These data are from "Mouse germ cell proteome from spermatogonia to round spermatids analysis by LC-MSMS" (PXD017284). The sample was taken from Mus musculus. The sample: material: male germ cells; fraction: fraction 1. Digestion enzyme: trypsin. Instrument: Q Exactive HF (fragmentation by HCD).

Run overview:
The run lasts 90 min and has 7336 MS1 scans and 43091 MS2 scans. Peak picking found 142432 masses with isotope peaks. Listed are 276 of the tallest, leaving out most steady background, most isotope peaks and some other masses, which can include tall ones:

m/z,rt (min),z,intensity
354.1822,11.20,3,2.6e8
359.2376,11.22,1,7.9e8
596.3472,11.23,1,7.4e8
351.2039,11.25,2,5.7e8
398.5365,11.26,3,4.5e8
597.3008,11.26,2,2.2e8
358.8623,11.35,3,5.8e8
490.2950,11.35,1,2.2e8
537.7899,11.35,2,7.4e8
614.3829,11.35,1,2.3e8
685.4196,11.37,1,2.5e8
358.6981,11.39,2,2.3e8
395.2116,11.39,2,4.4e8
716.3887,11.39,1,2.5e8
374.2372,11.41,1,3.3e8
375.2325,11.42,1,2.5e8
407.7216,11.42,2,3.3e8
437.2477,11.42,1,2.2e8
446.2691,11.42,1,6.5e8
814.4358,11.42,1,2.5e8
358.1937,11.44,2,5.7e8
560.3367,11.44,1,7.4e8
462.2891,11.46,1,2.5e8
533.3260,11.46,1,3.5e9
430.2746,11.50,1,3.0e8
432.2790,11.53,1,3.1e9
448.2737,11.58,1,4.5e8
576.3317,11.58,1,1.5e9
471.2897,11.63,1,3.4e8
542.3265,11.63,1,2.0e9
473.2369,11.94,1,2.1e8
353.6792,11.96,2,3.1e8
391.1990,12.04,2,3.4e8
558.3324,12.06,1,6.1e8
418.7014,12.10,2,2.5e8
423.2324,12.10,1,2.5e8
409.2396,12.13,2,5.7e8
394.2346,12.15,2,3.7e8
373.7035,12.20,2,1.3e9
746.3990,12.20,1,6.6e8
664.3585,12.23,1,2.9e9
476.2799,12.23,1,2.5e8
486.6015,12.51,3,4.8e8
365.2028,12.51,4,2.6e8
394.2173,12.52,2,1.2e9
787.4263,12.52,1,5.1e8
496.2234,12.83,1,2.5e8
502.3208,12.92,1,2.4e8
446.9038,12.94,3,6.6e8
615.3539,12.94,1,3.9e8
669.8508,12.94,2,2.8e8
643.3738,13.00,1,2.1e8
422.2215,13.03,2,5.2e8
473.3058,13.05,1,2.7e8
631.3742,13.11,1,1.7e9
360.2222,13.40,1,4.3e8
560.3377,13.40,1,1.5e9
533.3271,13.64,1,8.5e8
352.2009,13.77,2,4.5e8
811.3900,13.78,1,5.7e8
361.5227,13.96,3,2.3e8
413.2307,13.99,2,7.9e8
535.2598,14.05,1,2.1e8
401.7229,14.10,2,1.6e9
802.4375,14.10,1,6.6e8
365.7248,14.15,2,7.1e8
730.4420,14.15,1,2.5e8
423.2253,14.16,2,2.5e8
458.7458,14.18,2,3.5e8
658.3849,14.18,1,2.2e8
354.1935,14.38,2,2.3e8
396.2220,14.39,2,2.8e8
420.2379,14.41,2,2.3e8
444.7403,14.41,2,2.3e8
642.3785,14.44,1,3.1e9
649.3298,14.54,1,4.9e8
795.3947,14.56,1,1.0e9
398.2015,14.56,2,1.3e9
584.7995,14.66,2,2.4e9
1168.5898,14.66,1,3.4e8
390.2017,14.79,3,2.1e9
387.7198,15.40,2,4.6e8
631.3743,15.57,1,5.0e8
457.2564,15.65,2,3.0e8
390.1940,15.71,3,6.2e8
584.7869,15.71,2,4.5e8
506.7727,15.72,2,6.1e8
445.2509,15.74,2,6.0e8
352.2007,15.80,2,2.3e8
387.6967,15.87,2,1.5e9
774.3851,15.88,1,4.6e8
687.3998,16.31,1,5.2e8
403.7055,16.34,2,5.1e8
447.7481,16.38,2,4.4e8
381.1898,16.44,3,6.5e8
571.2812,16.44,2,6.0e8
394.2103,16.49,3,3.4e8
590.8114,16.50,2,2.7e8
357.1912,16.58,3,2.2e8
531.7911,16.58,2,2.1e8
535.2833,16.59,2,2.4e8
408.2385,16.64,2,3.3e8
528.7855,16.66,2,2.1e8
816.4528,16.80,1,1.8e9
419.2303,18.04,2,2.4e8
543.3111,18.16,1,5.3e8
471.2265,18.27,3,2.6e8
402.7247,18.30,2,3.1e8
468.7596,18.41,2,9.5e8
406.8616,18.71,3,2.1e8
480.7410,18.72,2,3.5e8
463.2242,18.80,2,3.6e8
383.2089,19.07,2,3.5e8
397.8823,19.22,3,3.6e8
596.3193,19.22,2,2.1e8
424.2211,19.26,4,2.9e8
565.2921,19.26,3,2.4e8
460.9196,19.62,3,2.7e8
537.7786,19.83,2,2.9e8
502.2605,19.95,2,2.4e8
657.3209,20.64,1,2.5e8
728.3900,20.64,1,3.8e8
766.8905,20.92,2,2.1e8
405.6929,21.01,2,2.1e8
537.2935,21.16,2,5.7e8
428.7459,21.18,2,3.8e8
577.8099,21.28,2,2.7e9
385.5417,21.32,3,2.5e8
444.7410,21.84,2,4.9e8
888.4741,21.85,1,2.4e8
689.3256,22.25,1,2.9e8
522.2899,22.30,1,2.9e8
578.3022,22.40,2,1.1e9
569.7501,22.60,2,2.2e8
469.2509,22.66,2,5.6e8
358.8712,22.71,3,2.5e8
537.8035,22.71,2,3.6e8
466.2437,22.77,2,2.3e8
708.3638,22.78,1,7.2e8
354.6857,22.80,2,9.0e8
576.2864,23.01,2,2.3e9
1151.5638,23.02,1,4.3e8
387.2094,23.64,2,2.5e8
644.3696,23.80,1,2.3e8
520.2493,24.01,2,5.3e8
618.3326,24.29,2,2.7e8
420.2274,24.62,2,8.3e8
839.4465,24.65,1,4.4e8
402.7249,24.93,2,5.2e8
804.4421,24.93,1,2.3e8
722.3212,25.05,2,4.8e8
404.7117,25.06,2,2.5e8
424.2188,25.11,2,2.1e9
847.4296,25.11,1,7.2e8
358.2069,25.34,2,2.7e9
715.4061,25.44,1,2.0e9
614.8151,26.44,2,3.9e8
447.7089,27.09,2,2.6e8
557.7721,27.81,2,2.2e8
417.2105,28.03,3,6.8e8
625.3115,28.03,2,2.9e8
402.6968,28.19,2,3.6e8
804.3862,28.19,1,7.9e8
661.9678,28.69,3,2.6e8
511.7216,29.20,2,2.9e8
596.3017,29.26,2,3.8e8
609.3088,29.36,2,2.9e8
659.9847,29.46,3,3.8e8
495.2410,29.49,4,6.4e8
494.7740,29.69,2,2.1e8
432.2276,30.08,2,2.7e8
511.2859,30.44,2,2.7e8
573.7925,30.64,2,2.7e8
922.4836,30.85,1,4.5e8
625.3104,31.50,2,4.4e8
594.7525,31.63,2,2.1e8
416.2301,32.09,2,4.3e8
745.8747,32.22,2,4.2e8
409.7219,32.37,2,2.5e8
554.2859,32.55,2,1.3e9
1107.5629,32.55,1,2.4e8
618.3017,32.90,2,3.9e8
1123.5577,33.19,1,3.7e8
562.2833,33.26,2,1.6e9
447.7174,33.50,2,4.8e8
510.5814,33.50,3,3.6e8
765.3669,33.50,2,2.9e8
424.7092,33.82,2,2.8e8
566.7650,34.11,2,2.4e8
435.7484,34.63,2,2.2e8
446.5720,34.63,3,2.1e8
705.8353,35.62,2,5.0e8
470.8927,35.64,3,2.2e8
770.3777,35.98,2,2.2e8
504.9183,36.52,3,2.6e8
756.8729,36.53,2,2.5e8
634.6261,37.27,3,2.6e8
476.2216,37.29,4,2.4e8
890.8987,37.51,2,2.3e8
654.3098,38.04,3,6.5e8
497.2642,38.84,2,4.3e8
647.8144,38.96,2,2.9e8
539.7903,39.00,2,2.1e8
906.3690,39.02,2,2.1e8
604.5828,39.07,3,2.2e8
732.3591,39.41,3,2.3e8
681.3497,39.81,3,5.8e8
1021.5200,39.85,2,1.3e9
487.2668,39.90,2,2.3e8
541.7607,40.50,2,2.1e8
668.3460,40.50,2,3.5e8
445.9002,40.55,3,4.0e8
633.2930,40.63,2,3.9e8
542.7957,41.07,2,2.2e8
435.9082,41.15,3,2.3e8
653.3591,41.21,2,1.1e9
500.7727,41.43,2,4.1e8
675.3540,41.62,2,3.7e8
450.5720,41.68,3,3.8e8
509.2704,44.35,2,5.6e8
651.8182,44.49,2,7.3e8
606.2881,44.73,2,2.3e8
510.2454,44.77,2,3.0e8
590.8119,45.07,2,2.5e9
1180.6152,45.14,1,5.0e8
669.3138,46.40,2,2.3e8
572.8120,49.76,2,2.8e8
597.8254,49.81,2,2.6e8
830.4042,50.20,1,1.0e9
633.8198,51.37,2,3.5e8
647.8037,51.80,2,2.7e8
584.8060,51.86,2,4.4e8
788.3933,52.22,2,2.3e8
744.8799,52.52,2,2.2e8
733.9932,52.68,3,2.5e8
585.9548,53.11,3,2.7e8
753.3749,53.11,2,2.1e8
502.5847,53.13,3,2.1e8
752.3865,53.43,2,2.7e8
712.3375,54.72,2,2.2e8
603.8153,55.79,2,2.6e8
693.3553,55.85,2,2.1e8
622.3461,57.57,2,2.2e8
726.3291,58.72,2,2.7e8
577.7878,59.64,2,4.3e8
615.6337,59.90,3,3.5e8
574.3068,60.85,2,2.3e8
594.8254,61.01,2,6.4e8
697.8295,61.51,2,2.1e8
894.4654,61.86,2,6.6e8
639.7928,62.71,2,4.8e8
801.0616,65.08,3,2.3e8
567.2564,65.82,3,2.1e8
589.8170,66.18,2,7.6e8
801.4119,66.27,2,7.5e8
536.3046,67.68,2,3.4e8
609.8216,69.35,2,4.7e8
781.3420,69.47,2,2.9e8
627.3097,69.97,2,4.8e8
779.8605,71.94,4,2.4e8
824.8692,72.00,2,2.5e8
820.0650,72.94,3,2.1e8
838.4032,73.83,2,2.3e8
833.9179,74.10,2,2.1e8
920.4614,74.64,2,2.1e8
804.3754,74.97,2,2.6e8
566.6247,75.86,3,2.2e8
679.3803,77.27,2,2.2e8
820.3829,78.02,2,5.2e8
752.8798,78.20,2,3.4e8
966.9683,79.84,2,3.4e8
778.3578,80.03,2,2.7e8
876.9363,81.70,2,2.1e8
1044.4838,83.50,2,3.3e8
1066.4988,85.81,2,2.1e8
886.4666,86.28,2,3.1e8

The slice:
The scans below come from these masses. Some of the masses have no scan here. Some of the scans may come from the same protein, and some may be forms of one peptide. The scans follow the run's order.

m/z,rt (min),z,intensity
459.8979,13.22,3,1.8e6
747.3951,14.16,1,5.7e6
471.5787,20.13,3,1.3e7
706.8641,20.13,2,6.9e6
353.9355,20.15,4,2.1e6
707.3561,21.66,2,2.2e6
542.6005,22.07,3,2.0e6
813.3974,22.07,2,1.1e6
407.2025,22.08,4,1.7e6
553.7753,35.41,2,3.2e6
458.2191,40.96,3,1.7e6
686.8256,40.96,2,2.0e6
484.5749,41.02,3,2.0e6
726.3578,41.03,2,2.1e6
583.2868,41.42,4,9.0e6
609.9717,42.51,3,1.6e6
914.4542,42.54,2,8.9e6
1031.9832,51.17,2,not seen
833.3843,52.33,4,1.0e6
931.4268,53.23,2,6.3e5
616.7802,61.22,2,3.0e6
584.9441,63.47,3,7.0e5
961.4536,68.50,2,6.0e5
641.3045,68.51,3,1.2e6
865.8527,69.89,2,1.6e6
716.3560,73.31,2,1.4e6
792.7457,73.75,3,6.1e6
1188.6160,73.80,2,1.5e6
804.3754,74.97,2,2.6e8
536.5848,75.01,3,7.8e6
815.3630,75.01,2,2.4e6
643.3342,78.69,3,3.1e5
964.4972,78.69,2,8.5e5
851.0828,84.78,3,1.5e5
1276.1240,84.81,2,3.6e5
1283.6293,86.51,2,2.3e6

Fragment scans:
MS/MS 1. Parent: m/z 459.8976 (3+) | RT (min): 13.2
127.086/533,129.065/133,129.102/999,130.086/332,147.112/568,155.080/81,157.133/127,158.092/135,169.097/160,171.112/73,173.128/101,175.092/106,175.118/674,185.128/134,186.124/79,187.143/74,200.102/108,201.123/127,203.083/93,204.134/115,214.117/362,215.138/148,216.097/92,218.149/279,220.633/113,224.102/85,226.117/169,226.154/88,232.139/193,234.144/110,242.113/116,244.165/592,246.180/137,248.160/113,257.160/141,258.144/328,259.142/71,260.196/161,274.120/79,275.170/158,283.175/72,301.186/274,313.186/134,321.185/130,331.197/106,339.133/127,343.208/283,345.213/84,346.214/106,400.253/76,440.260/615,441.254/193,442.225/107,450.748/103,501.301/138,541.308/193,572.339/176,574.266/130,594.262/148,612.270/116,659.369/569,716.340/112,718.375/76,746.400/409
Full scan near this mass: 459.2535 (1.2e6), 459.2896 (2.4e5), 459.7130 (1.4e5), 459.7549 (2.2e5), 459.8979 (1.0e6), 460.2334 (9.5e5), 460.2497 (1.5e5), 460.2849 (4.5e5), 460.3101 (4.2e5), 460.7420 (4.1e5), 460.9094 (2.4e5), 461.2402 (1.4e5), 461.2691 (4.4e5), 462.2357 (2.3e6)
Putative IDs:
1) GASAHTSPQTPPAR: firm
Source protein: GTPase-activating Rap/Ran-GAP domain-like protein 3 (Garnl3, Q3V0G7)
Peak identities: y(1) = 175.12, y(4) = 440.26, y(3) = 343.21, y(5) = 541.31, b(7)-H2O = 594.26, y(1)-NH3 = 158.09, b(2) = 129.07, b(7) = 612.27, y(4)^2 = 220.63, b(3) = 216.10

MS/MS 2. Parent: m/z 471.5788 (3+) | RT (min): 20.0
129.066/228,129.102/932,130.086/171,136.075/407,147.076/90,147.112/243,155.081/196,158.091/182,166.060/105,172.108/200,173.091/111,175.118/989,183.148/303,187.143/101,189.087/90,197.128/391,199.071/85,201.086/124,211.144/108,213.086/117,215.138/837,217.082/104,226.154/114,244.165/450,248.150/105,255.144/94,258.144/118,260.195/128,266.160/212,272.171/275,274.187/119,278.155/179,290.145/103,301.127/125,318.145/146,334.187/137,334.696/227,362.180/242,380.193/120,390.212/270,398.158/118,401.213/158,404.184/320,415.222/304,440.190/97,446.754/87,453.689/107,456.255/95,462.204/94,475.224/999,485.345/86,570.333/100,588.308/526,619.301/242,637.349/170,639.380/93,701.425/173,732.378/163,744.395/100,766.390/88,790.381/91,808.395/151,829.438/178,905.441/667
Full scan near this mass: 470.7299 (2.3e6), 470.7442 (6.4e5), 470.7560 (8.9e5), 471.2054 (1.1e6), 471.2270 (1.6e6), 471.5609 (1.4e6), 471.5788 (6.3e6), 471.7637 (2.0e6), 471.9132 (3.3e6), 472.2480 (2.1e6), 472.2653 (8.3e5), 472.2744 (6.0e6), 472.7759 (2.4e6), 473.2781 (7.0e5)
Putative IDs:
1) EIHKPGYLANDR: firm
Source protein: Radixin (Rdx, P26043)
Peak identities: y(4) = 475.22, y(1) = 175.12, a(2) = 215.14, y(8) = 905.44, y(5) = 588.31, Y immonium = 136.08, y(3) = 404.18, b(3)-H2O = 362.18, y(1)-NH3 = 158.09, y(7) = 808.40, internal-PGY = 318.15, b(3) = 380.19, y(2) = 290.15, y(7)-H2O = 790.38

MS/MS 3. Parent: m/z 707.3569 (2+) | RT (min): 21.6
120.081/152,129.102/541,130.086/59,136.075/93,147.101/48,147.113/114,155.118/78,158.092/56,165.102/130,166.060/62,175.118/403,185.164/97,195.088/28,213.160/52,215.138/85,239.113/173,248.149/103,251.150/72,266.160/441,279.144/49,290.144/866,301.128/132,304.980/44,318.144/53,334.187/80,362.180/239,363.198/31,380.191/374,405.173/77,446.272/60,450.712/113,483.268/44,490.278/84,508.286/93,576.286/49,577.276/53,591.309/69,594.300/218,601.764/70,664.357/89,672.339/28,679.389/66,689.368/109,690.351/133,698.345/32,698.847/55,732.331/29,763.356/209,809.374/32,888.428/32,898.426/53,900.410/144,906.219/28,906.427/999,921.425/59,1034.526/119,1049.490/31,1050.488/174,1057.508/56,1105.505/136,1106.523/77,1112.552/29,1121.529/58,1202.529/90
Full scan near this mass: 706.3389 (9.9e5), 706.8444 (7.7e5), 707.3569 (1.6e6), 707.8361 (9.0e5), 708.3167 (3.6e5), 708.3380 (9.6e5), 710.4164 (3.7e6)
Against scan 2, the neutral mass is about 0.98 Da heavier. Shared peaks include scan 2's b(3), y(1) and y(2). Shifted by that mass: that scan's y(3) to 405.17, y(7) to 809.37, y(8) to 906.43.
Putative IDs:
1) EIHKPGYLAN[Deamidated]DR: firm
Source protein: Radixin (Rdx, P26043)
Peak identities: y(8) = 906.43, y(2) = 290.14, internal-HK = 266.16, y(1) = 175.12, b(3) = 380.19, b(3)-H2O = 362.18, y(9) = 1034.53, b(4) = 508.29, Y immonium = 136.08, a(2) = 215.14, b(4)-H2O = 490.28, y(3) = 405.17, internal-IH = 251.15, y(1)-NH3 = 158.09, precursor-NH3^2 = 698.85, internal-PGY = 318.14, y(7) = 809.37, precursor-H2O^2 = 698.35

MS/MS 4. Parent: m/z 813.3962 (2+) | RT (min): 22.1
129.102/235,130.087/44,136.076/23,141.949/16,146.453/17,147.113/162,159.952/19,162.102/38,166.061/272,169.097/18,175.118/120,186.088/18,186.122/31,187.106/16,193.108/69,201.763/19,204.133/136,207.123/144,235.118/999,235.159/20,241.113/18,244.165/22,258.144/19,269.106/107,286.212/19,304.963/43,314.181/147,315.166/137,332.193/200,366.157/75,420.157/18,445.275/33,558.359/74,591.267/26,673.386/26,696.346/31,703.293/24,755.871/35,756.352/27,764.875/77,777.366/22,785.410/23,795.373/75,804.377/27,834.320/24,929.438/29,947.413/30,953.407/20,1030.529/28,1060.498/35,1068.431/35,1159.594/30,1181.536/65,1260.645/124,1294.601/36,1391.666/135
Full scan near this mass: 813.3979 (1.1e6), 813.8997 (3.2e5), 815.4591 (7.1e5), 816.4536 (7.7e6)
Putative IDs:
1) PHMTEDNKDLIQGK: firm
Source protein: Protein disulfide-isomerase A3 (Pdia3, P27773)
Peak identities: b(2) = 235.12, y(1)-H2O = 129.10, y(3) = 332.19, y(1) = 147.11, y(3)-H2O = 314.18, a(2) = 207.12, y(3)-NH3 = 315.17, y(2) = 204.13, y(12) = 1391.67, y(11) = 1260.65, internal-HM = 269.11, y(13)^2 = 764.88, b(3) = 366.16, y(5) = 558.36, b(10) = 1181.54, y(1)-NH3 = 130.09, b(11) = 1294.60, y(13)-H2O^2 = 755.87, b(9) = 1068.43, y(4) = 445.28, y(2)-H2O = 186.12, y(12)^2 = 696.35, y(10) = 1159.59, y(13)-NH3^2 = 756.35, y(6) = 673.39, b(10)^2 = 591.27, b(8) = 953.41, internal-QG = 186.09, internal-HM-CO = 241.11, y(2)-NH3 = 187.11

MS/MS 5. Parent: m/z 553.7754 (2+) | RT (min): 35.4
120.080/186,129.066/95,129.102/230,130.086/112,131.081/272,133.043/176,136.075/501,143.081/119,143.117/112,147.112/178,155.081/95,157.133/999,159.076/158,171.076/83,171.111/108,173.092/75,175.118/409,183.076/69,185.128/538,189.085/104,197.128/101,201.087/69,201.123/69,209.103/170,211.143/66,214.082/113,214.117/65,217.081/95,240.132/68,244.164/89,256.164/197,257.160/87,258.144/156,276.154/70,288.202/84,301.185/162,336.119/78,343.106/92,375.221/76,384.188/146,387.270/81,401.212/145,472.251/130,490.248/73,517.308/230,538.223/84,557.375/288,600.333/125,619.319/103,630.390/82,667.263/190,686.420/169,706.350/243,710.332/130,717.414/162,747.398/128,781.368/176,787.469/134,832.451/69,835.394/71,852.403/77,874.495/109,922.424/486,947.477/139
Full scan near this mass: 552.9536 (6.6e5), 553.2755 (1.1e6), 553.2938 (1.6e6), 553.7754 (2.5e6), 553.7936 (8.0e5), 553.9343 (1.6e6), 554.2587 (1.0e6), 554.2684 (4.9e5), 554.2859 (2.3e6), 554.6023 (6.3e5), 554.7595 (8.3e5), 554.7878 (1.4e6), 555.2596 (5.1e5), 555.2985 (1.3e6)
Putative IDs:
1) AISESFAPER: firm
Source protein: DNA replication ATP-dependent helicase/nuclease DNA2 (Dna2, Q6ZQJ5)
Peak identities: a(2) = 157.13, b(2) = 185.13, y(8) = 922.42, y(1) = 175.12, F immonium = 120.08, y(3)-NH3 = 384.19, y(3) = 401.21, y(4) = 472.25, y(5) = 619.32, a(3) = 244.16, y(7) = 835.39

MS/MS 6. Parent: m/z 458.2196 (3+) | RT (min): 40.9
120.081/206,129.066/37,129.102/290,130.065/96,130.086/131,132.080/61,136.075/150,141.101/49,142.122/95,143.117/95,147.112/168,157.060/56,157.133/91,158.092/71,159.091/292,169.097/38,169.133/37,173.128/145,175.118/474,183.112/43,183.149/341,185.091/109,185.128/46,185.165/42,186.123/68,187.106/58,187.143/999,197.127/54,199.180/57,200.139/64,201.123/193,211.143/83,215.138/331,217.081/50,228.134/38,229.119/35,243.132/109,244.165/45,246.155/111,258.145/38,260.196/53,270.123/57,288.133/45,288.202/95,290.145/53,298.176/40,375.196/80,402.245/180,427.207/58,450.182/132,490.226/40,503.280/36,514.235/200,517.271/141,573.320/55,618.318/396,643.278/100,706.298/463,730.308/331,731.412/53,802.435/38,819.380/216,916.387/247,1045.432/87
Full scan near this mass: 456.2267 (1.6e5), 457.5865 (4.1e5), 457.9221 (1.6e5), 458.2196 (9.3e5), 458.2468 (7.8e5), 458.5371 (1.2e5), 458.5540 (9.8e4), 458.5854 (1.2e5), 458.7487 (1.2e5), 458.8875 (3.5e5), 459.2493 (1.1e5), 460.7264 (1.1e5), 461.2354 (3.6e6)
Putative IDs:
1) TIIEWSESHDR: firm
Source protein: snRNA-activating protein complex subunit 3 (Snapc3, Q9D2C9)
Peak identities: a(2) = 187.14, y(1) = 175.12, b(2) = 215.14, y(6) = 730.31, W immonium = 159.09, y(7) = 916.39, y(4) = 514.24, y(7)-NH3^2 = 450.18, y(5) = 643.28, y(8) = 1045.43, y(1)-NH3 = 158.09, y(3) = 427.21, b(2)-H2O = 197.13, y(2) = 290.15

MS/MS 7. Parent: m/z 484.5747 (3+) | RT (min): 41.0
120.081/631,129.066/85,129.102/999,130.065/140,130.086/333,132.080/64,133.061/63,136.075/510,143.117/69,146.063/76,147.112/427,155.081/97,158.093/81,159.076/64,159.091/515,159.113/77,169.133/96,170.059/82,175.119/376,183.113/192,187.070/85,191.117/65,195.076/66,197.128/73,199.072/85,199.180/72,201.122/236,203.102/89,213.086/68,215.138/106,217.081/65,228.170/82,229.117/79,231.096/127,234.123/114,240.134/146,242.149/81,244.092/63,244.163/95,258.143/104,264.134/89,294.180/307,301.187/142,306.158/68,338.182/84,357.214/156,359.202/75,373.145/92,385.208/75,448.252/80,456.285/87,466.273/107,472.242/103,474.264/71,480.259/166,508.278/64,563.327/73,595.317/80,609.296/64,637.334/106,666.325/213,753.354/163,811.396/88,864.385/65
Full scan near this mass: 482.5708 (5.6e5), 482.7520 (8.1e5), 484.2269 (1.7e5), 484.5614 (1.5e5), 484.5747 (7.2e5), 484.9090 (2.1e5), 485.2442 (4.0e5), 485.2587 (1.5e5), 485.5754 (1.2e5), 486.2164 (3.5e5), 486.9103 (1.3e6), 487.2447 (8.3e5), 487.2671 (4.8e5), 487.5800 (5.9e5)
Putative IDs:
1) VKEVDQSGEWFK: firm
Source protein: MBT domain-containing protein 1 (Mbtd1, Q6P5G3)
Peak identities: y(1)-H2O = 129.10, F immonium = 120.08, W immonium = 159.09, y(1) = 147.11, y(1)-NH3 = 130.09, y(2) = 294.18, y(5) = 666.33, y(3) = 480.26, y(6) = 753.35, b(3) = 357.21, internal-KEVD = 472.24, b(4) = 456.29, b(2) = 228.17, y(7)-NH3 = 864.39, y(4) = 609.30

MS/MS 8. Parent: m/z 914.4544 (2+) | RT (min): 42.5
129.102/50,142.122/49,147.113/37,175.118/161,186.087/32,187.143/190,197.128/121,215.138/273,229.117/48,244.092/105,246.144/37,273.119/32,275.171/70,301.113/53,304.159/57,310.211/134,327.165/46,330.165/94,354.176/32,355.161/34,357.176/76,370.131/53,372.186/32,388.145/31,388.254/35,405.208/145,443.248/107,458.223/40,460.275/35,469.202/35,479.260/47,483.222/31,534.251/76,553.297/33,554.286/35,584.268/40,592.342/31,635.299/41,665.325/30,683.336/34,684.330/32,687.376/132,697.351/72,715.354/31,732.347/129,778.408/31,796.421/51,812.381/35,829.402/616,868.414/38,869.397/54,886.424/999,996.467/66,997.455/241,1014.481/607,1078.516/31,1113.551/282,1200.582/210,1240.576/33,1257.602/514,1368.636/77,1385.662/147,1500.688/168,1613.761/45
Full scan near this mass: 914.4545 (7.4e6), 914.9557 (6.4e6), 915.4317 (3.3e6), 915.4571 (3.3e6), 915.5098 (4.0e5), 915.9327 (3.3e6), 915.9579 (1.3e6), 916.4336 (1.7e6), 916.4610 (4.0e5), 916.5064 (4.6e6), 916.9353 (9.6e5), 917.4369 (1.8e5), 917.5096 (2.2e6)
Putative IDs:
1) LTLDQGSVQGPPTETER: firm
Source protein: Gamma-tubulin complex component 2 (Tubgcp2, Q921G8)
Peak identities: y(8) = 886.42, y(7) = 829.40, y(9) = 1014.48, y(12) = 1257.60, y(10) = 1113.55, b(2) = 215.14, y(9)-NH3 = 997.46, y(11) = 1200.58, a(2) = 187.14, y(14) = 1500.69, y(1) = 175.12, y(13) = 1385.66, y(3) = 405.21, b(3)-H2O = 310.21, y(6) = 732.35, b(2)-H2O = 197.13, b(4) = 443.25, internal-DQ = 244.09, internal-TLD = 330.17, y(13)-NH3 = 1368.64, internal-LDQ = 357.18, y(4) = 534.25, b(7)-H2O = 697.35, y(9)-H2O = 996.47, y(2) = 304.16, y(8)-NH3 = 869.40, internal-DQG = 301.11, b(8)-H2O = 796.42, internal-LD = 229.12, y(15) = 1613.76, y(5) = 635.30, internal-TLDQ = 458.22, y(8)-H2O = 868.41, y(7)-NH3 = 812.38, b(5)-H2O = 553.30, y(12)-NH3 = 1240.58, internal-QG = 186.09, internal-QGSV = 372.19, y(13)-H2O^2 = 684.33, internal-QGS = 273.12, internal-DQGS = 388.15, b(7) = 715.35

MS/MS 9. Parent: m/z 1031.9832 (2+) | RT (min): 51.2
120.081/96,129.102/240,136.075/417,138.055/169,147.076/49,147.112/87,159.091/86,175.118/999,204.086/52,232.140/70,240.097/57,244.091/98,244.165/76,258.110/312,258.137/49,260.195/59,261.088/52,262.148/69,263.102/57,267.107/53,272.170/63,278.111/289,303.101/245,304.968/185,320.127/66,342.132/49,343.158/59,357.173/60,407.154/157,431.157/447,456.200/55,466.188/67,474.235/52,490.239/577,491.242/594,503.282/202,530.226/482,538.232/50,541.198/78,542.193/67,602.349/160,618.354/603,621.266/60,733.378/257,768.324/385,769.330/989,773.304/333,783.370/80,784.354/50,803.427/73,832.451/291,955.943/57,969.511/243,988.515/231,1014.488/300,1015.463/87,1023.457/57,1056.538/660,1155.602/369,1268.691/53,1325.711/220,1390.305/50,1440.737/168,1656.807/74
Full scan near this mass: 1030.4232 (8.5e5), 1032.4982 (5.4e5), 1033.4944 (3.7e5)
Putative IDs:
1) YNESEDGLVSHVDGSVISR: firm
Source protein: Nectin-3 (Nectin3, Q9JLB9)
Peak identities: y(1) = 175.12, y(10) = 1056.54, y(6) = 618.35, Y immonium = 136.08, y(11) = 1155.60, y(8) = 832.45, b(2) = 278.11, y(7) = 733.38, y(9) = 969.51, y(13) = 1325.71, y(14) = 1440.74, b(3) = 407.15, y(16) = 1656.81, y(2) = 262.15, precursor-NH3^2 = 1023.46, y(12) = 1268.69, b(2)-NH3 = 261.09

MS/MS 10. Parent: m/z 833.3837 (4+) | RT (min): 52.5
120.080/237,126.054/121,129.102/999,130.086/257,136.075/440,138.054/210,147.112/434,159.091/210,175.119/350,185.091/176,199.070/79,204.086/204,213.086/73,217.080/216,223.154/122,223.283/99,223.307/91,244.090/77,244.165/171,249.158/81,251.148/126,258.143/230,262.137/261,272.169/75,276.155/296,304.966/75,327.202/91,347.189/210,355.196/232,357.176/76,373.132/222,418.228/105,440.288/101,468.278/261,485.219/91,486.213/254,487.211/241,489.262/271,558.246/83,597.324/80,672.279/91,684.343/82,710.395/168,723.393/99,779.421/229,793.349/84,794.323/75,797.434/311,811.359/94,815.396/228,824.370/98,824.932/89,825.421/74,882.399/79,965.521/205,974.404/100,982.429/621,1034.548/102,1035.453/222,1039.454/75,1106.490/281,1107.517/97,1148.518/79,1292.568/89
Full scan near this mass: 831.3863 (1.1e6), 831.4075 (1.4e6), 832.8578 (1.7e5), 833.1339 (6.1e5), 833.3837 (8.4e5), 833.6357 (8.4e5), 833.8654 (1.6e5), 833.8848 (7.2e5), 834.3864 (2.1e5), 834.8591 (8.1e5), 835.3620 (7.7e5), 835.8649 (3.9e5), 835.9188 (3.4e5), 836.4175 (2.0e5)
Putative IDs:
1) IPSGILESPASEANPEGHNHWASSEQDAGVDK as its M+1 isotope: good
Source protein: GTPase-activating Rap/Ran-GAP domain-like protein 3 (Garnl3, Q3V0G7)
Peak identities: y(1)-H2O = 129.10, y(18)^2 = 982.43, y(1) = 147.11, b(8) = 797.43, y(11) = 1106.49, y(5) = 489.26, y(2) = 262.14, b(5) = 468.28, y(1)-NH3 = 130.09, b(4) = 355.20, internal-SGI = 258.14, b(8)-H2O = 779.42, internal-EQD = 373.13, y(10) = 1035.45, W immonium = 159.09, b(10) = 965.52, b(7) = 710.40, y(4) = 418.23, b(11)-H2O = 1034.55, internal-PEGHNH = 672.28, a(4) = 327.20, y(12) = 1292.57, internal-PSGILE = 597.32, internal-DAG = 244.09, y(19)^2 = 1039.45

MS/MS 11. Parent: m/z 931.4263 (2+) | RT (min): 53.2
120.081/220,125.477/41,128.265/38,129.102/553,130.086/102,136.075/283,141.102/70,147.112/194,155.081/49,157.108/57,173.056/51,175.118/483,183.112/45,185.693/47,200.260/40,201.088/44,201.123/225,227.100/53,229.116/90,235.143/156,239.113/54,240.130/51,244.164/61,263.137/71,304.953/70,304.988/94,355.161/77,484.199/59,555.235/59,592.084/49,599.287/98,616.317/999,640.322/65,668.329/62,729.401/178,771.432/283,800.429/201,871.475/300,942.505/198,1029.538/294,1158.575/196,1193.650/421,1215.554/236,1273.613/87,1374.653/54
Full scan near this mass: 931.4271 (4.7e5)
Putative IDs:
1) VEN[Deamidated]GSTDESAAALPGTWR: good
Source protein: GTPase-activating Rap/Ran-GAP domain-like protein 3 (Garnl3, Q3V0G7)
Peak identities: y(5) = 616.32, y(1) = 175.12, y(8) = 871.48, y(10) = 1029.54, a(2) = 201.12, y(7) = 800.43, y(9) = 942.51, y(11) = 1158.58, y(6) = 729.40, y(5)-NH3 = 599.29, b(2) = 229.12, y(12) = 1273.61, y(1)-H2O = 157.11, y(13) = 1374.65, internal-N[Deamidated]G = 173.06, internal-PG = 155.08

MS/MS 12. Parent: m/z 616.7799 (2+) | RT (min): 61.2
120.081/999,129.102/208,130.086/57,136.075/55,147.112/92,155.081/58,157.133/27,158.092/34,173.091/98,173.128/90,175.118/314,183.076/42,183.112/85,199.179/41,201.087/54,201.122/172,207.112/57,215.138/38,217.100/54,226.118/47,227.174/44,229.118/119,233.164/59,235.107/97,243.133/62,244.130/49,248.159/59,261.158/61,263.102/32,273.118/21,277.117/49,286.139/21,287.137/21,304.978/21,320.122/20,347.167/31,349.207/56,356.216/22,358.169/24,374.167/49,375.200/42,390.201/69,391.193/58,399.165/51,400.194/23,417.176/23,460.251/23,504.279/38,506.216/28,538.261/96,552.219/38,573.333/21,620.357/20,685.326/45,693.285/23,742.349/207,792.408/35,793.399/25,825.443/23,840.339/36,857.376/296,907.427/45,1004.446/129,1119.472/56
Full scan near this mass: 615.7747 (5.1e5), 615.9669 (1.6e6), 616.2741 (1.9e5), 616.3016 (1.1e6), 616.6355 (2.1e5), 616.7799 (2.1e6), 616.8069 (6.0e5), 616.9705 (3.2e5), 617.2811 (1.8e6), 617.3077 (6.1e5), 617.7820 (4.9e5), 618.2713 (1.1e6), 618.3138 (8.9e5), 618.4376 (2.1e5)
Putative IDs:
1) LDFN[Deamidated]GFYAER: firm
Source protein: Gamma-tubulin complex component 2 (Tubgcp2, Q921G8)
Peak identities: F immonium = 120.08, y(1) = 175.12, y(7) = 857.38, y(6) = 742.35, a(2) = 201.12, y(8) = 1004.45, b(2) = 229.12, internal-AE-CO = 173.09, internal-YA = 235.11, y(4) = 538.26, internal-YA-CO = 207.11, y(9) = 1119.47, Y immonium = 136.08, internal-AE = 201.09, y(5) = 685.33, y(3) = 375.20, internal-AE-H2O = 183.08, y(1)-NH3 = 158.09, internal-DF = 263.10, y(3)-NH3 = 358.17, y(2)-NH3 = 287.14, internal-FN[Deamidated]G = 320.12

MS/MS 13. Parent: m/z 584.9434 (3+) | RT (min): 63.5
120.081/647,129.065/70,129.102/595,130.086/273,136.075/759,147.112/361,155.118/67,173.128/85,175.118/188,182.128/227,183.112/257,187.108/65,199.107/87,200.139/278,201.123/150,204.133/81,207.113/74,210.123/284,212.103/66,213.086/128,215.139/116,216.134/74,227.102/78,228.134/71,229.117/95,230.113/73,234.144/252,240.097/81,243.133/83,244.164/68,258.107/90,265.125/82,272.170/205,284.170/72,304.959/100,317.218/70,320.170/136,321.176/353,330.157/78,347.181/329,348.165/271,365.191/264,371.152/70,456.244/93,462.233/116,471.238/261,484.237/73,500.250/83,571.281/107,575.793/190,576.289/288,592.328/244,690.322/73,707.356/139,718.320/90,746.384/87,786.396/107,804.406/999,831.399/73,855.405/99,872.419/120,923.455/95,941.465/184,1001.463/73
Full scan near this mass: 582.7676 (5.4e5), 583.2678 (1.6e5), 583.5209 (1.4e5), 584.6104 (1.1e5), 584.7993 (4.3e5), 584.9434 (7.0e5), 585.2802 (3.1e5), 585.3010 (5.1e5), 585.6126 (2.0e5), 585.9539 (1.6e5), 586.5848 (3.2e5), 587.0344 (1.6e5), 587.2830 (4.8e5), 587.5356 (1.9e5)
Putative IDs:
1) QEIFAYEMESHALGK: good
Source protein: snRNA-activating protein complex subunit 3 (Snapc3, Q9D2C9)
Peak identities: Y immonium = 136.08, F immonium = 120.08, y(1)-H2O = 129.10, y(1) = 147.11, y(1)-NH3 = 130.09, y(8) = 872.42, b(5)-H2O = 571.28, y(8)-NH3 = 855.41, b(2) = 258.11, b(4)-H2O = 500.25, b(2)-H2O = 240.10, y(2) = 204.13, a(2) = 230.11, y(9) = 1001.46, y(3) = 317.22, y(2)-NH3 = 187.11
Probably co-isolated: QVHPDTGISSK (2+, m/z 584.80): b(2) = 228.13, y(2) = 234.14, y(3) = 321.18, b(3) = 365.19, y(6) = 592.33, y(7) = 707.36, y(8) = 804.41, y(9) = 941.47

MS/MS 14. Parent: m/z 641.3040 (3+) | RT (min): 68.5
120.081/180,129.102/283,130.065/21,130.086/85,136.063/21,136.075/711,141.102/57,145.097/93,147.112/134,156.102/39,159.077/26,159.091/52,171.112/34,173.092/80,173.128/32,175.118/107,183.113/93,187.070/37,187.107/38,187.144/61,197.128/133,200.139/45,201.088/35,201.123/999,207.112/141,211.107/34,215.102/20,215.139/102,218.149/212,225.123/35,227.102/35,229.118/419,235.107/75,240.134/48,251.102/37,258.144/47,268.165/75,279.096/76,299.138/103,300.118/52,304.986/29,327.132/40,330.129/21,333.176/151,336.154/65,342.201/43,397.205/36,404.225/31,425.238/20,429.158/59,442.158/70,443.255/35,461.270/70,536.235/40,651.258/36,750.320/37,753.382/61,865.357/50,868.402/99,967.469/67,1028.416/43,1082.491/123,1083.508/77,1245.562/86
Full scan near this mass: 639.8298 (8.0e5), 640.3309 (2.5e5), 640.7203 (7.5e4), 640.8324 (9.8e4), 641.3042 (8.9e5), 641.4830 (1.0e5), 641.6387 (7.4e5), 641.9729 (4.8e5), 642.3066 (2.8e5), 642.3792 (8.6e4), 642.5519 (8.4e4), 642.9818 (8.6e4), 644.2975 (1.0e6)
Putative IDs:
1) DLLTAYYDVDYEKN[Deamidated]AK: firm
Source protein: Protein disulfide-isomerase A3 (Pdia3, P27773)
Peak identities: a(2) = 201.12, Y immonium = 136.08, b(2) = 229.12, y(1)-H2O = 129.10, y(2) = 218.15, y(3) = 333.18, internal-AY-CO = 207.11, y(1) = 147.11, internal-LT-H2O = 197.13, y(9) = 1082.49, internal-YY-CO = 299.14, internal-LT = 215.14, y(7) = 868.40, internal-TA-CO = 145.10, y(10) = 1245.56, y(1)-NH3 = 130.09, internal-TA = 173.09, internal-YD = 279.10, internal-AY = 235.11, y(4) = 461.27, internal-YYD = 442.16, y(8) = 967.47, internal-TAY = 336.15, internal-LT-CO = 187.14, y(6) = 753.38, internal-EK-H2O = 240.13, internal-EK = 258.14, y(2)-H2O = 200.14, b(3) = 342.20, internal-DYEK = 536.24, internal-YY = 327.13, internal-DV-CO = 187.11, internal-YD-CO = 251.10, internal-N[Deamidated]A = 187.07, b(2)-H2O = 211.11, internal-N[Deamidated]A-CO = 159.08, internal-DVD = 330.13, b(4)-H2O = 425.24, internal-DV = 215.10

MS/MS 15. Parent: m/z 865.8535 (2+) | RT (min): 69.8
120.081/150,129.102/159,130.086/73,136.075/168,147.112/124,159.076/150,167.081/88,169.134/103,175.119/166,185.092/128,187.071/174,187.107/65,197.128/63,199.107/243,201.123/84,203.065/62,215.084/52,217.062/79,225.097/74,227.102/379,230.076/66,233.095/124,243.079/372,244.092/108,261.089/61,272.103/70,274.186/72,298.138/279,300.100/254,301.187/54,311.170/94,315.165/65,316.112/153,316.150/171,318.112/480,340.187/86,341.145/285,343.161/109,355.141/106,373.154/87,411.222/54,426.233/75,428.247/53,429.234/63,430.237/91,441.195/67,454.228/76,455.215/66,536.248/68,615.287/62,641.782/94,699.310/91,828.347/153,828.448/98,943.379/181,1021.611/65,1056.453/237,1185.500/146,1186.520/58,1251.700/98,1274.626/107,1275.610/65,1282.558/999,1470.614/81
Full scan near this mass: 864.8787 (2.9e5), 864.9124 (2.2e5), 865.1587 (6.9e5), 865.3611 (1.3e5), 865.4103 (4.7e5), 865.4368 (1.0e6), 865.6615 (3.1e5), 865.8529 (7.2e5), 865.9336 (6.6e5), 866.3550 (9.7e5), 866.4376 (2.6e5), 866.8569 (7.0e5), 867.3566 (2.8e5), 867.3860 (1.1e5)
Putative IDs:
1) EMGMPELDEYTMER: firm
Source protein: Protein Jade-1 (Jade1, Q6ZPI0)
Peak identities: y(10) = 1282.56, b(3) = 318.11, internal-PE = 227.10, b(2)-H2O = 243.08, b(3)-H2O = 300.10, internal-PE-CO = 199.11, y(8) = 1056.45, y(7) = 943.38, Y immonium = 136.08, y(1) = 175.12, y(6) = 828.35, y(9) = 1185.50, a(2) = 233.10, y(10)^2 = 641.78, y(5) = 699.31, internal-PEL = 340.19, y(12) = 1470.61, y(4) = 536.25, internal-PELD = 455.22, b(2) = 261.09

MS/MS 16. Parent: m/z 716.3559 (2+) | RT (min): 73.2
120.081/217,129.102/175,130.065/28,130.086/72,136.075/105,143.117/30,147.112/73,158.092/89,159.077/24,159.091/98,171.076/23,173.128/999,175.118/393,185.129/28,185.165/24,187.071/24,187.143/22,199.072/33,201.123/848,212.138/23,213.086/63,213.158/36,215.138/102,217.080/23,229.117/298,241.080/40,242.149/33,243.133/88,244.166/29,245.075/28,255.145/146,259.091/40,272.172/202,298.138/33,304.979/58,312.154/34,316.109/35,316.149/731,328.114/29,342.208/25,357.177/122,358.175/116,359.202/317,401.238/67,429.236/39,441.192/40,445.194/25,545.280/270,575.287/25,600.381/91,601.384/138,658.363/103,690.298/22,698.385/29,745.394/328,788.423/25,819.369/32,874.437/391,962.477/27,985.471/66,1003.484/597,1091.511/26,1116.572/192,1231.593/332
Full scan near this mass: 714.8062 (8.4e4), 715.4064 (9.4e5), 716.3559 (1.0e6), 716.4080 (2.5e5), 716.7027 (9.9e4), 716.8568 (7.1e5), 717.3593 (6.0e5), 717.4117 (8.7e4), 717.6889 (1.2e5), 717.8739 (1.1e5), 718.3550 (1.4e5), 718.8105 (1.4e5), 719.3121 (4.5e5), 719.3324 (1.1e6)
Putative IDs:
1) SLDIEESIWSPR: firm
Source protein: DNA replication ATP-dependent helicase/nuclease DNA2 (Dna2, Q6ZQJ5)
Peak identities: a(2) = 173.13, b(2) = 201.12, b(3) = 316.15, y(8) = 1003.48, y(1) = 175.12, y(7) = 874.44, y(10) = 1231.59, y(6) = 745.39, y(3) = 359.20, internal-LD = 229.12, y(4) = 545.28, y(2) = 272.17, y(9) = 1116.57, y(2)-NH3 = 255.15, y(5) = 658.36, internal-IE-CO = 215.14, W immonium = 159.09, y(1)-NH3 = 158.09, internal-IE = 243.13, a(4) = 401.24, y(8)-H2O = 985.47, internal-EE-H2O = 241.08, internal-EE = 259.09, b(4) = 429.24, b(3)-H2O = 298.14, internal-ES-H2O = 199.07, internal-ES = 217.08

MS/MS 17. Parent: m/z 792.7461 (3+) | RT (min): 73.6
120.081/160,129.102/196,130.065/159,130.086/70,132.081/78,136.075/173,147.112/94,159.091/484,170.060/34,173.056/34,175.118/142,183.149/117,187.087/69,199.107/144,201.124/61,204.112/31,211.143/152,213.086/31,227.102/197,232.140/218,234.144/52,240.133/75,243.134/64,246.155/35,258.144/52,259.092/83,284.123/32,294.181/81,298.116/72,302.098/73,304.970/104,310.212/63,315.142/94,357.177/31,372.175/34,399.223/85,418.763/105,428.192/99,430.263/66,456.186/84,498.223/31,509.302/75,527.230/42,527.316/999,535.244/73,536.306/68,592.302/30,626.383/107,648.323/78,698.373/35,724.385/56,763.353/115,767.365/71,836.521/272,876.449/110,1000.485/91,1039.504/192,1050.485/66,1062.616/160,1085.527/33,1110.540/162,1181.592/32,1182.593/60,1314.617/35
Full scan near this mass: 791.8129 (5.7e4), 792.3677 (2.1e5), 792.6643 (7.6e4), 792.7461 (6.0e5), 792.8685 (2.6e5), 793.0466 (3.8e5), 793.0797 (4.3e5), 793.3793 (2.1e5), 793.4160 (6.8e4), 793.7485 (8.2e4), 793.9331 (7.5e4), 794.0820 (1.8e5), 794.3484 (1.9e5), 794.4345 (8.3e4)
Putative IDs:
1) EKEELIEEWQPEPLVPPVSK: good
Source protein: Serine palmitoyltransferase 1 (Sptlc1, O35704)
Peak identities: y(5) = 527.32, W immonium = 159.09, y(8) = 836.52, internal-PE = 227.10, y(1)-H2O = 129.10, y(10) = 1062.62, internal-PL = 211.14, internal-PE-CO = 199.11, internal-PL-CO = 183.15, y(6) = 626.38, y(8)^2 = 418.76, internal-WQ = 315.14, y(1) = 147.11, b(8) = 1000.49, internal-EE = 259.09, internal-VPP = 294.18, b(2)-H2O = 240.13, y(5)-H2O = 509.30, y(1)-NH3 = 130.09, internal-PEPLV = 536.31, y(4) = 430.26, internal-EL = 243.13, internal-PLV = 310.21, b(6)-H2O = 724.39, y(2) = 234.14, b(2) = 258.14, b(10) = 1314.62, internal-EEL = 372.18

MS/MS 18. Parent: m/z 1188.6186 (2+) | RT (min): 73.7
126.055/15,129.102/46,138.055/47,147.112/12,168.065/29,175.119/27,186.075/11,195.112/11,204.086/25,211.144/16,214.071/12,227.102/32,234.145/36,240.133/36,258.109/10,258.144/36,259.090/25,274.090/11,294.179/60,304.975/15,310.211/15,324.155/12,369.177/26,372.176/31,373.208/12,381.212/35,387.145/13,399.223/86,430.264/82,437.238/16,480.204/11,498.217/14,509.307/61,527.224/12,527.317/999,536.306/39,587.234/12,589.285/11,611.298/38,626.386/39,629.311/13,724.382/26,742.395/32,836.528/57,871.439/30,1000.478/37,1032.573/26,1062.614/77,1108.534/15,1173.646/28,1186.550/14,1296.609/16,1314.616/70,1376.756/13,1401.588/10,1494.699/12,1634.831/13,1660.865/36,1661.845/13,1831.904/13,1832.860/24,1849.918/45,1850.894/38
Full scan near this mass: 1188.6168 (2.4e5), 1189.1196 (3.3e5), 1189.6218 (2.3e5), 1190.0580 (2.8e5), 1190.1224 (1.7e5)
The same neutral mass as scan 17, in a different charge state and at about the same time. Shared peaks include scan 17's b(10), y(1), y(2), y(4), y(5), y(6), y(8) and y(10).
Putative IDs:
1) EKEELIEEWQPEPLVPPVSK: firm
Source protein: Serine palmitoyltransferase 1 (Sptlc1, O35704)
Peak identities: y(5) = 527.32, y(4) = 430.26, y(10) = 1062.61, b(10) = 1314.62, y(5)-H2O = 509.31, internal-VPP = 294.18, y(8) = 836.53, y(1)-H2O = 129.10, b(15) = 1849.92, internal-PEPLV = 536.31, y(6) = 626.39, b(5)-H2O = 611.30, b(8) = 1000.48, b(2)-H2O = 240.13, y(2) = 234.15, b(2) = 258.14, internal-PPVS = 381.21, internal-PE = 227.10, b(6) = 742.40, internal-EEL = 372.18, b(7) = 871.44, y(11)-NH3 = 1173.65, b(3)-H2O = 369.18, b(6)-H2O = 724.38, internal-EE = 259.09, b(10)-H2O = 1296.61, internal-PL = 211.14, internal-PEPL = 437.24, internal-PLV = 310.21, b(4)-H2O = 498.22, b(9) = 1186.55, b(15)-H2O = 1831.90, y(12) = 1376.76, b(5) = 629.31, y(14) = 1634.83, y(1) = 147.11, internal-PEP = 324.16, internal-PP = 195.11

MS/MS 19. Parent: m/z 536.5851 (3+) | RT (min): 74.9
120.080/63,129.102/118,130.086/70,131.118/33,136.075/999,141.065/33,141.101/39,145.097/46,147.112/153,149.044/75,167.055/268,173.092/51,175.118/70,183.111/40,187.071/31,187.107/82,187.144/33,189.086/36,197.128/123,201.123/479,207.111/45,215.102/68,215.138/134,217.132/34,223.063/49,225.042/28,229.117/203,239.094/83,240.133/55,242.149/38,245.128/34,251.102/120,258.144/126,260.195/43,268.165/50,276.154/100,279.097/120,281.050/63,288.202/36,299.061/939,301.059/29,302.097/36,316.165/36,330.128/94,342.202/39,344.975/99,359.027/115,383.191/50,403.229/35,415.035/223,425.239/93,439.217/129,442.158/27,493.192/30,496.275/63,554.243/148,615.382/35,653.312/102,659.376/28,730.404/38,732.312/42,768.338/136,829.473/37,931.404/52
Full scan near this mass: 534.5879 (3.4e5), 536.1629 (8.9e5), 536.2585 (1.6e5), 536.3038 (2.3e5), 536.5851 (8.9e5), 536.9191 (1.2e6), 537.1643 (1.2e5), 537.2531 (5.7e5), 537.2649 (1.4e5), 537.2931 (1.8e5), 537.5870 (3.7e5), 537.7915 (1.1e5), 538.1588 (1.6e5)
Relative to scan 14, this peptide measures about 314.16 Da lighter. Recurring here: that scan's b(2), b(3) and y(1). Shifted by that mass: that scan's y(6) to 439.22 (y(3) here), y(7) to 554.24 (y(4) here), y(8) to 653.31 (y(5) here), y(9) to 768.34 (y(6) here), y(10) to 931.40 (y(7) here).
Putative IDs:
1) DLLTAYYDVDYEK: firm
Source protein: Protein disulfide-isomerase A3 (Pdia3, P27773)
Peak identities: Y immonium = 136.08, a(2) = 201.12, b(2) = 229.12, y(1) = 147.11, y(4) = 554.24, y(6) = 768.34, internal-LT = 215.14, y(3) = 439.22, y(2)-H2O = 258.14, internal-LT-H2O = 197.13, internal-YD = 279.10, internal-YD-CO = 251.10, y(1)-H2O = 129.10, y(5) = 653.31, y(2) = 276.15, internal-DVD = 330.13, b(4)-H2O = 425.24, internal-DV-CO = 187.11, y(1)-NH3 = 130.09, internal-DV = 215.10, b(5)-H2O = 496.28, y(7) = 931.40, internal-TA = 173.09, internal-TA-CO = 145.10, b(3) = 342.20, internal-LT-CO = 187.14, internal-YDVD = 493.19, internal-YYD = 442.16

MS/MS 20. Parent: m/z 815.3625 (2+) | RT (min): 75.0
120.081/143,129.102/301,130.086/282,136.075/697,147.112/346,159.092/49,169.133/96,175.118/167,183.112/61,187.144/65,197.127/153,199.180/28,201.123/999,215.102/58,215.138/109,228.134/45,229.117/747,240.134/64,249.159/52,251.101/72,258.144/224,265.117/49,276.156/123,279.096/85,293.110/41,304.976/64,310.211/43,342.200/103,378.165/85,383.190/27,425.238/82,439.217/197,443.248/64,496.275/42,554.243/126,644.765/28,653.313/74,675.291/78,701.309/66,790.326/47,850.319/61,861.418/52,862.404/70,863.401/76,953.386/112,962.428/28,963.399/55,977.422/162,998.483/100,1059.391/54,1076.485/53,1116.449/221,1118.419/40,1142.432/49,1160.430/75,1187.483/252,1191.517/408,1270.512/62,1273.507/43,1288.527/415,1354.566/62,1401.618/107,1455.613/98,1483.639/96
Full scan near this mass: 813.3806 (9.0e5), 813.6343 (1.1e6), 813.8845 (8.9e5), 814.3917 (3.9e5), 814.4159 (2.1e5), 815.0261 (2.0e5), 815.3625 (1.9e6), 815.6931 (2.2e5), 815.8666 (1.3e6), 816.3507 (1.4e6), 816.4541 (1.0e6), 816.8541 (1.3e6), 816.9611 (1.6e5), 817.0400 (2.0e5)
Against scan 19, the neutral mass is about 21.98 Da heavier. Shared peaks include that scan's b(2), b(3), y(1), y(2), y(3), y(4) and y(5). Shifted by that mass: that scan's y(6) to 790.33, y(7) to 953.39.
Putative IDs:
1) DLLTAYYDVDYEK, carrying a sodium ion in place of a proton (+21.982 Da) at an undetermined site: good
Source protein: Protein disulfide-isomerase A3 (Pdia3, P27773)
Peak identities: a(2) = 201.12, b(2) = 229.12, Y immonium = 136.08, y(10) = 1288.53, b(10) = 1191.52, y(1) = 147.11, y(1)-H2O = 129.10, y(1)-NH3 = 130.09, y(9) = 1187.48, y(2)-H2O = 258.14, y(8) = 1116.45, y(3) = 439.22, b(8) = 977.42, internal-LT-H2O = 197.13, y(4) = 554.24, y(2) = 276.16, y(7) = 953.39, internal-LT = 215.14, y(11) = 1401.62, b(3) = 342.20, b(12) = 1483.64, internal-DY = 279.10, internal-VDY = 378.17, b(4)-H2O = 425.24, y(5) = 653.31, internal-DY-CO = 251.10, y(11)^2 = 701.31, internal-LT-CO = 187.14, b(4) = 443.25, b(11) = 1354.57, y(10)-H2O = 1270.51, internal-VD = 215.10, b(9) = 1076.49, internal-YE-CO = 265.12, y(6) = 790.33, b(5)-H2O = 496.28, internal-YE = 293.11, y(10)^2 = 644.77

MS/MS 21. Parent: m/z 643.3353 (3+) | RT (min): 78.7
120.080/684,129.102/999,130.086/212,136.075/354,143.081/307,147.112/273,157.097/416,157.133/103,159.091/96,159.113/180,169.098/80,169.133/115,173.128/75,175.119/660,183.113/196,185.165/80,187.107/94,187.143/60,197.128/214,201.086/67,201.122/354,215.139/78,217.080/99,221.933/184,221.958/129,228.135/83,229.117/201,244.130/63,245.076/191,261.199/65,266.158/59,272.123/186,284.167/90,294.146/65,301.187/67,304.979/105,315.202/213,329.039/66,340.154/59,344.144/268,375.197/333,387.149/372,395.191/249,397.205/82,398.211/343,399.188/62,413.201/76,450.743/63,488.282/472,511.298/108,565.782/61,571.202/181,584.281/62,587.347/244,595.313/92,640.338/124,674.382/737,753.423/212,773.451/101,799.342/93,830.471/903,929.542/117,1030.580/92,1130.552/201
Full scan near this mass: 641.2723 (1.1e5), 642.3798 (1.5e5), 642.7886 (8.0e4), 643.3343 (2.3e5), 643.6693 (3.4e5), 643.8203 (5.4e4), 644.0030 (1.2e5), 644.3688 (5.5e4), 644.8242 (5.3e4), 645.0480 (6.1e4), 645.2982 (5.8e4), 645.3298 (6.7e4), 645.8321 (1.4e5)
Putative IDs:
1) AAEDPVSEVTVGVSVLAER: firm
Source protein: Protein kinase C delta type (Prkcd, P28867)
Peak identities: y(8) = 830.47, y(6) = 674.38, y(1) = 175.12, y(4) = 488.28, b(4) = 387.15, y(3) = 375.20, b(2) = 143.08, y(5) = 587.35, b(3) = 272.12, y(9) = 929.54, y(7) = 773.45, b(8) = 799.34, y(10) = 1030.58, internal-PVSE = 413.20, a(3) = 244.13, internal-DPVS = 399.19

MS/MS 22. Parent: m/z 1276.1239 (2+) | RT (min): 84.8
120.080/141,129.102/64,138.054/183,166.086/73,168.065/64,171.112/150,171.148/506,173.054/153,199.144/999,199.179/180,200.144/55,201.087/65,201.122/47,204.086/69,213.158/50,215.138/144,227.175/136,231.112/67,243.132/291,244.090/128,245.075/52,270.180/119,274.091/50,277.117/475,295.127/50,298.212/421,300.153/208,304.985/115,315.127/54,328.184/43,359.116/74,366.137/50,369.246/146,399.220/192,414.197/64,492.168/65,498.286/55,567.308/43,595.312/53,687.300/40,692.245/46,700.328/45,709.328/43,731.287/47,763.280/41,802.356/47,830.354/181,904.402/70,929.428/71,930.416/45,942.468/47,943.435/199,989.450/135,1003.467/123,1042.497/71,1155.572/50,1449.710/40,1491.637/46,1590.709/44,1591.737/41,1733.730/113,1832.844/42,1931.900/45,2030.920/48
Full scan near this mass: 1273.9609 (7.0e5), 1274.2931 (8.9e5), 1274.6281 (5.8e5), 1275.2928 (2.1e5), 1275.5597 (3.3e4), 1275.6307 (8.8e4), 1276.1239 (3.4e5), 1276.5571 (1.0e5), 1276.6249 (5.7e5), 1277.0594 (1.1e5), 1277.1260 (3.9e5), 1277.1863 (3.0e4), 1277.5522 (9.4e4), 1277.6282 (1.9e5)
Putative IDs:
1) VVVAENFDDIVNEEDKDVLIEF: good
Source protein: Protein disulfide-isomerase A3 (Pdia3, P27773)
Peak identities: b(2) = 199.14, a(2) = 171.15, y(2)-H2O = 277.12, b(3) = 298.21, internal-IE = 243.13, internal-VAE = 300.15, internal-VVAE = 399.22, internal-LI-CO = 199.18, internal-VA = 171.11, b(4) = 369.25, internal-IE-CO = 215.14, F immonium = 120.08, internal-LI = 227.18, b(9) = 989.45, internal-EN = 244.09, internal-VVA = 270.18, y(1) = 166.09, internal-AE = 201.09, internal-NFDD = 492.17, internal-VAEN = 414.20, b(5) = 498.29, internal-AEN = 315.13, b(6)-NH3 = 595.31, internal-ED = 245.08, y(2) = 295.13, internal-IV = 213.16, b(18) = 2030.92, b(17) = 1931.90, internal-DIV = 328.18, y(12) = 1449.71

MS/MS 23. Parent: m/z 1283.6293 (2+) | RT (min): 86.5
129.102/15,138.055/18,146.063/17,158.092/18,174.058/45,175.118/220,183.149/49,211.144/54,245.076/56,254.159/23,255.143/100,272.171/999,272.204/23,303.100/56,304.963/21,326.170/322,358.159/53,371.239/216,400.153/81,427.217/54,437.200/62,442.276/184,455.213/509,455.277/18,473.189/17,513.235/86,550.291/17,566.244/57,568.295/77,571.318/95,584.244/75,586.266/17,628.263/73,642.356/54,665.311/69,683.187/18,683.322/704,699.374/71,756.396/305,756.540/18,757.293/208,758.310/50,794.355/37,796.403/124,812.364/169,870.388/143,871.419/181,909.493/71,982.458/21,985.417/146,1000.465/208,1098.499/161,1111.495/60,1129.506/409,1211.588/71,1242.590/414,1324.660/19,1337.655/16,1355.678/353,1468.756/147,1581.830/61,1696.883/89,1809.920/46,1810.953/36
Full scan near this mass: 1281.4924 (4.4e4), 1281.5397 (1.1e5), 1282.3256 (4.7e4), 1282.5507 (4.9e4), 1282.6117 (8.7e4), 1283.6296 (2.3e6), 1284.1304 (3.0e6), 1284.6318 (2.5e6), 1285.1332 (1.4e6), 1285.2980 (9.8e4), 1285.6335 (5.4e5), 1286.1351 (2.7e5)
Putative IDs:
1) [Acetyl]-MEPLDELDLLLLEEDGGAEAVPR: firm
Source protein: DNA replication ATP-dependent helicase/nuclease DNA2 (Dna2, Q6ZQJ5)
Peak identities: y(2) = 272.17, internal-PLDELD = 683.32, internal-EPLD = 455.21, y(12) = 1242.59, y(11) = 1129.51, y(13) = 1355.68, internal-PLD = 326.17, y(8) = 756.40, y(1) = 175.12, y(3) = 371.24, y(10) = 1000.47, y(4) = 442.28, y(9) = 871.42, b(9) = 1098.50, y(14) = 1468.76, b(8) = 985.42, b(7) = 870.39, y(2)-NH3 = 255.14, y(5) = 571.32, y(16) = 1696.88, b(4) = 513.24, b(3) = 400.15, internal-PLDEL = 568.30, b(5) = 628.26, y(7) = 699.37, b(10) = 1211.59, y(15) = 1581.83, y(11)-H2O = 1111.50, internal-DE = 245.08, b(2) = 303.10, internal-PL = 211.14, y(6) = 642.36, internal-LDE = 358.16, internal-PL-CO = 183.15, b(1) = 174.06, y(2)-H2O = 254.16, y(10)-H2O = 982.46, b(11) = 1324.66, y(1)-NH3 = 158.09, a(1) = 146.06, internal-DELD = 473.19, y(13)-H2O = 1337.66

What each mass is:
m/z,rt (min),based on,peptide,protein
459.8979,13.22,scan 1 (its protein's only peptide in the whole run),GASAHTSPQTPPAR,Garnl3 (rests on one peptide)
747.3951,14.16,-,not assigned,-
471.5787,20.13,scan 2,EIHKPGYLANDR,Rdx
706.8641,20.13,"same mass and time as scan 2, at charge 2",EIHKPGYLANDR,Rdx
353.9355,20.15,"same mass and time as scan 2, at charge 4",EIHKPGYLANDR,Rdx
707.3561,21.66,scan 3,EIHKPGYLAN[Deamidated]DR,Rdx
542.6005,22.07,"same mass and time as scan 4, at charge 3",PHMTEDNKDLIQGK,Pdia3
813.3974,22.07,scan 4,PHMTEDNKDLIQGK,Pdia3
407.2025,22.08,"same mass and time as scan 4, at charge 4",PHMTEDNKDLIQGK,Pdia3
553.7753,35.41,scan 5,AISESFAPER,Dna2
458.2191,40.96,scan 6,TIIEWSESHDR,Snapc3
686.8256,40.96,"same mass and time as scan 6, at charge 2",TIIEWSESHDR,Snapc3
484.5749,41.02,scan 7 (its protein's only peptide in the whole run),VKEVDQSGEWFK,Mbtd1 (rests on one peptide)
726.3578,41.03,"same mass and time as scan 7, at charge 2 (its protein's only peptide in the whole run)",VKEVDQSGEWFK,Mbtd1 (rests on one peptide)
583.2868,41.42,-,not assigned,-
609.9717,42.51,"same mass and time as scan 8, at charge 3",LTLDQGSVQGPPTETER,Tubgcp2
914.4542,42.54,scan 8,LTLDQGSVQGPPTETER,Tubgcp2
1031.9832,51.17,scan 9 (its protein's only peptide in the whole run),YNESEDGLVSHVDGSVISR,Nectin3 (rests on one peptide)
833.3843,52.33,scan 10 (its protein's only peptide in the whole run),IPSGILESPASEANPEGHNHWASSEQDAGVDK as its M+1 isotope,Garnl3 (rests on one peptide)
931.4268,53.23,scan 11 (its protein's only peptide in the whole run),VEN[Deamidated]GSTDESAAALPGTWR,Garnl3 (rests on one peptide)
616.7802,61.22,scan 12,LDFN[Deamidated]GFYAER,Tubgcp2
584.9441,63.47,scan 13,QEIFAYEMESHALGK,Snapc3
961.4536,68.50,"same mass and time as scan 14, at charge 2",DLLTAYYDVDYEKN[Deamidated]AK,Pdia3
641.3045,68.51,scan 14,DLLTAYYDVDYEKN[Deamidated]AK,Pdia3
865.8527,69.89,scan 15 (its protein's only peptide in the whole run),EMGMPELDEYTMER,Jade1 (rests on one peptide)
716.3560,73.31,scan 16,SLDIEESIWSPR,Dna2
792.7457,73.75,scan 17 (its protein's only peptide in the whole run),EKEELIEEWQPEPLVPPVSK,Sptlc1 (rests on one peptide)
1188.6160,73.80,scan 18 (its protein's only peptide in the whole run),EKEELIEEWQPEPLVPPVSK,Sptlc1 (rests on one peptide)
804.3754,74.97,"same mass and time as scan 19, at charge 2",DLLTAYYDVDYEK,Pdia3
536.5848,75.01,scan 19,DLLTAYYDVDYEK,Pdia3
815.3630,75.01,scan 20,DLLTAYYDVDYEK + a sodium ion in place of a proton (+21.982 Da) (site open),Pdia3
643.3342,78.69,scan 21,AAEDPVSEVTVGVSVLAER,Prkcd
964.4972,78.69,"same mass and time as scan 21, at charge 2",AAEDPVSEVTVGVSVLAER,Prkcd
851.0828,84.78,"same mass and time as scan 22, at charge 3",VVVAENFDDIVNEEDKDVLIEF,Pdia3
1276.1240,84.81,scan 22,VVVAENFDDIVNEEDKDVLIEF,Pdia3
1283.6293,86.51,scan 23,[Acetyl]-MEPLDELDLLLLEEDGGAEAVPR,Dna2

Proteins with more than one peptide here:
- Scans 1, 10 and 11: 3 peptides of GTPase-activating Rap/Ran-GAP domain-like protein 3 (Garnl3, Q3V0G7). These scans cover residues 89-106, 842-855 and 982-1013 of its 1038 residues.
- Scans 4, 14, 19, 20 and 22: 4 peptides of Protein disulfide-isomerase A3 (Pdia3, P27773). These scans cover residues 245-274 and 380-401 of its 505 residues.
- Scans 5, 16 and 23: 3 peptides of DNA replication ATP-dependent helicase/nuclease DNA2 (Dna2, Q6ZQJ5). These scans cover residues 1-23, 170-179 and 259-270 of its 1062 residues.
- Scans 6 and 13: 2 peptides of snRNA-activating protein complex subunit 3 (Snapc3, Q9D2C9). These scans cover residues 148-162 and 269-279 of its 407 residues.
- Scans 8 and 12: 2 peptides of Gamma-tubulin complex component 2 (Tubgcp2, Q921G8). These scans cover residues 778-794 and 862-871 of its 905 residues.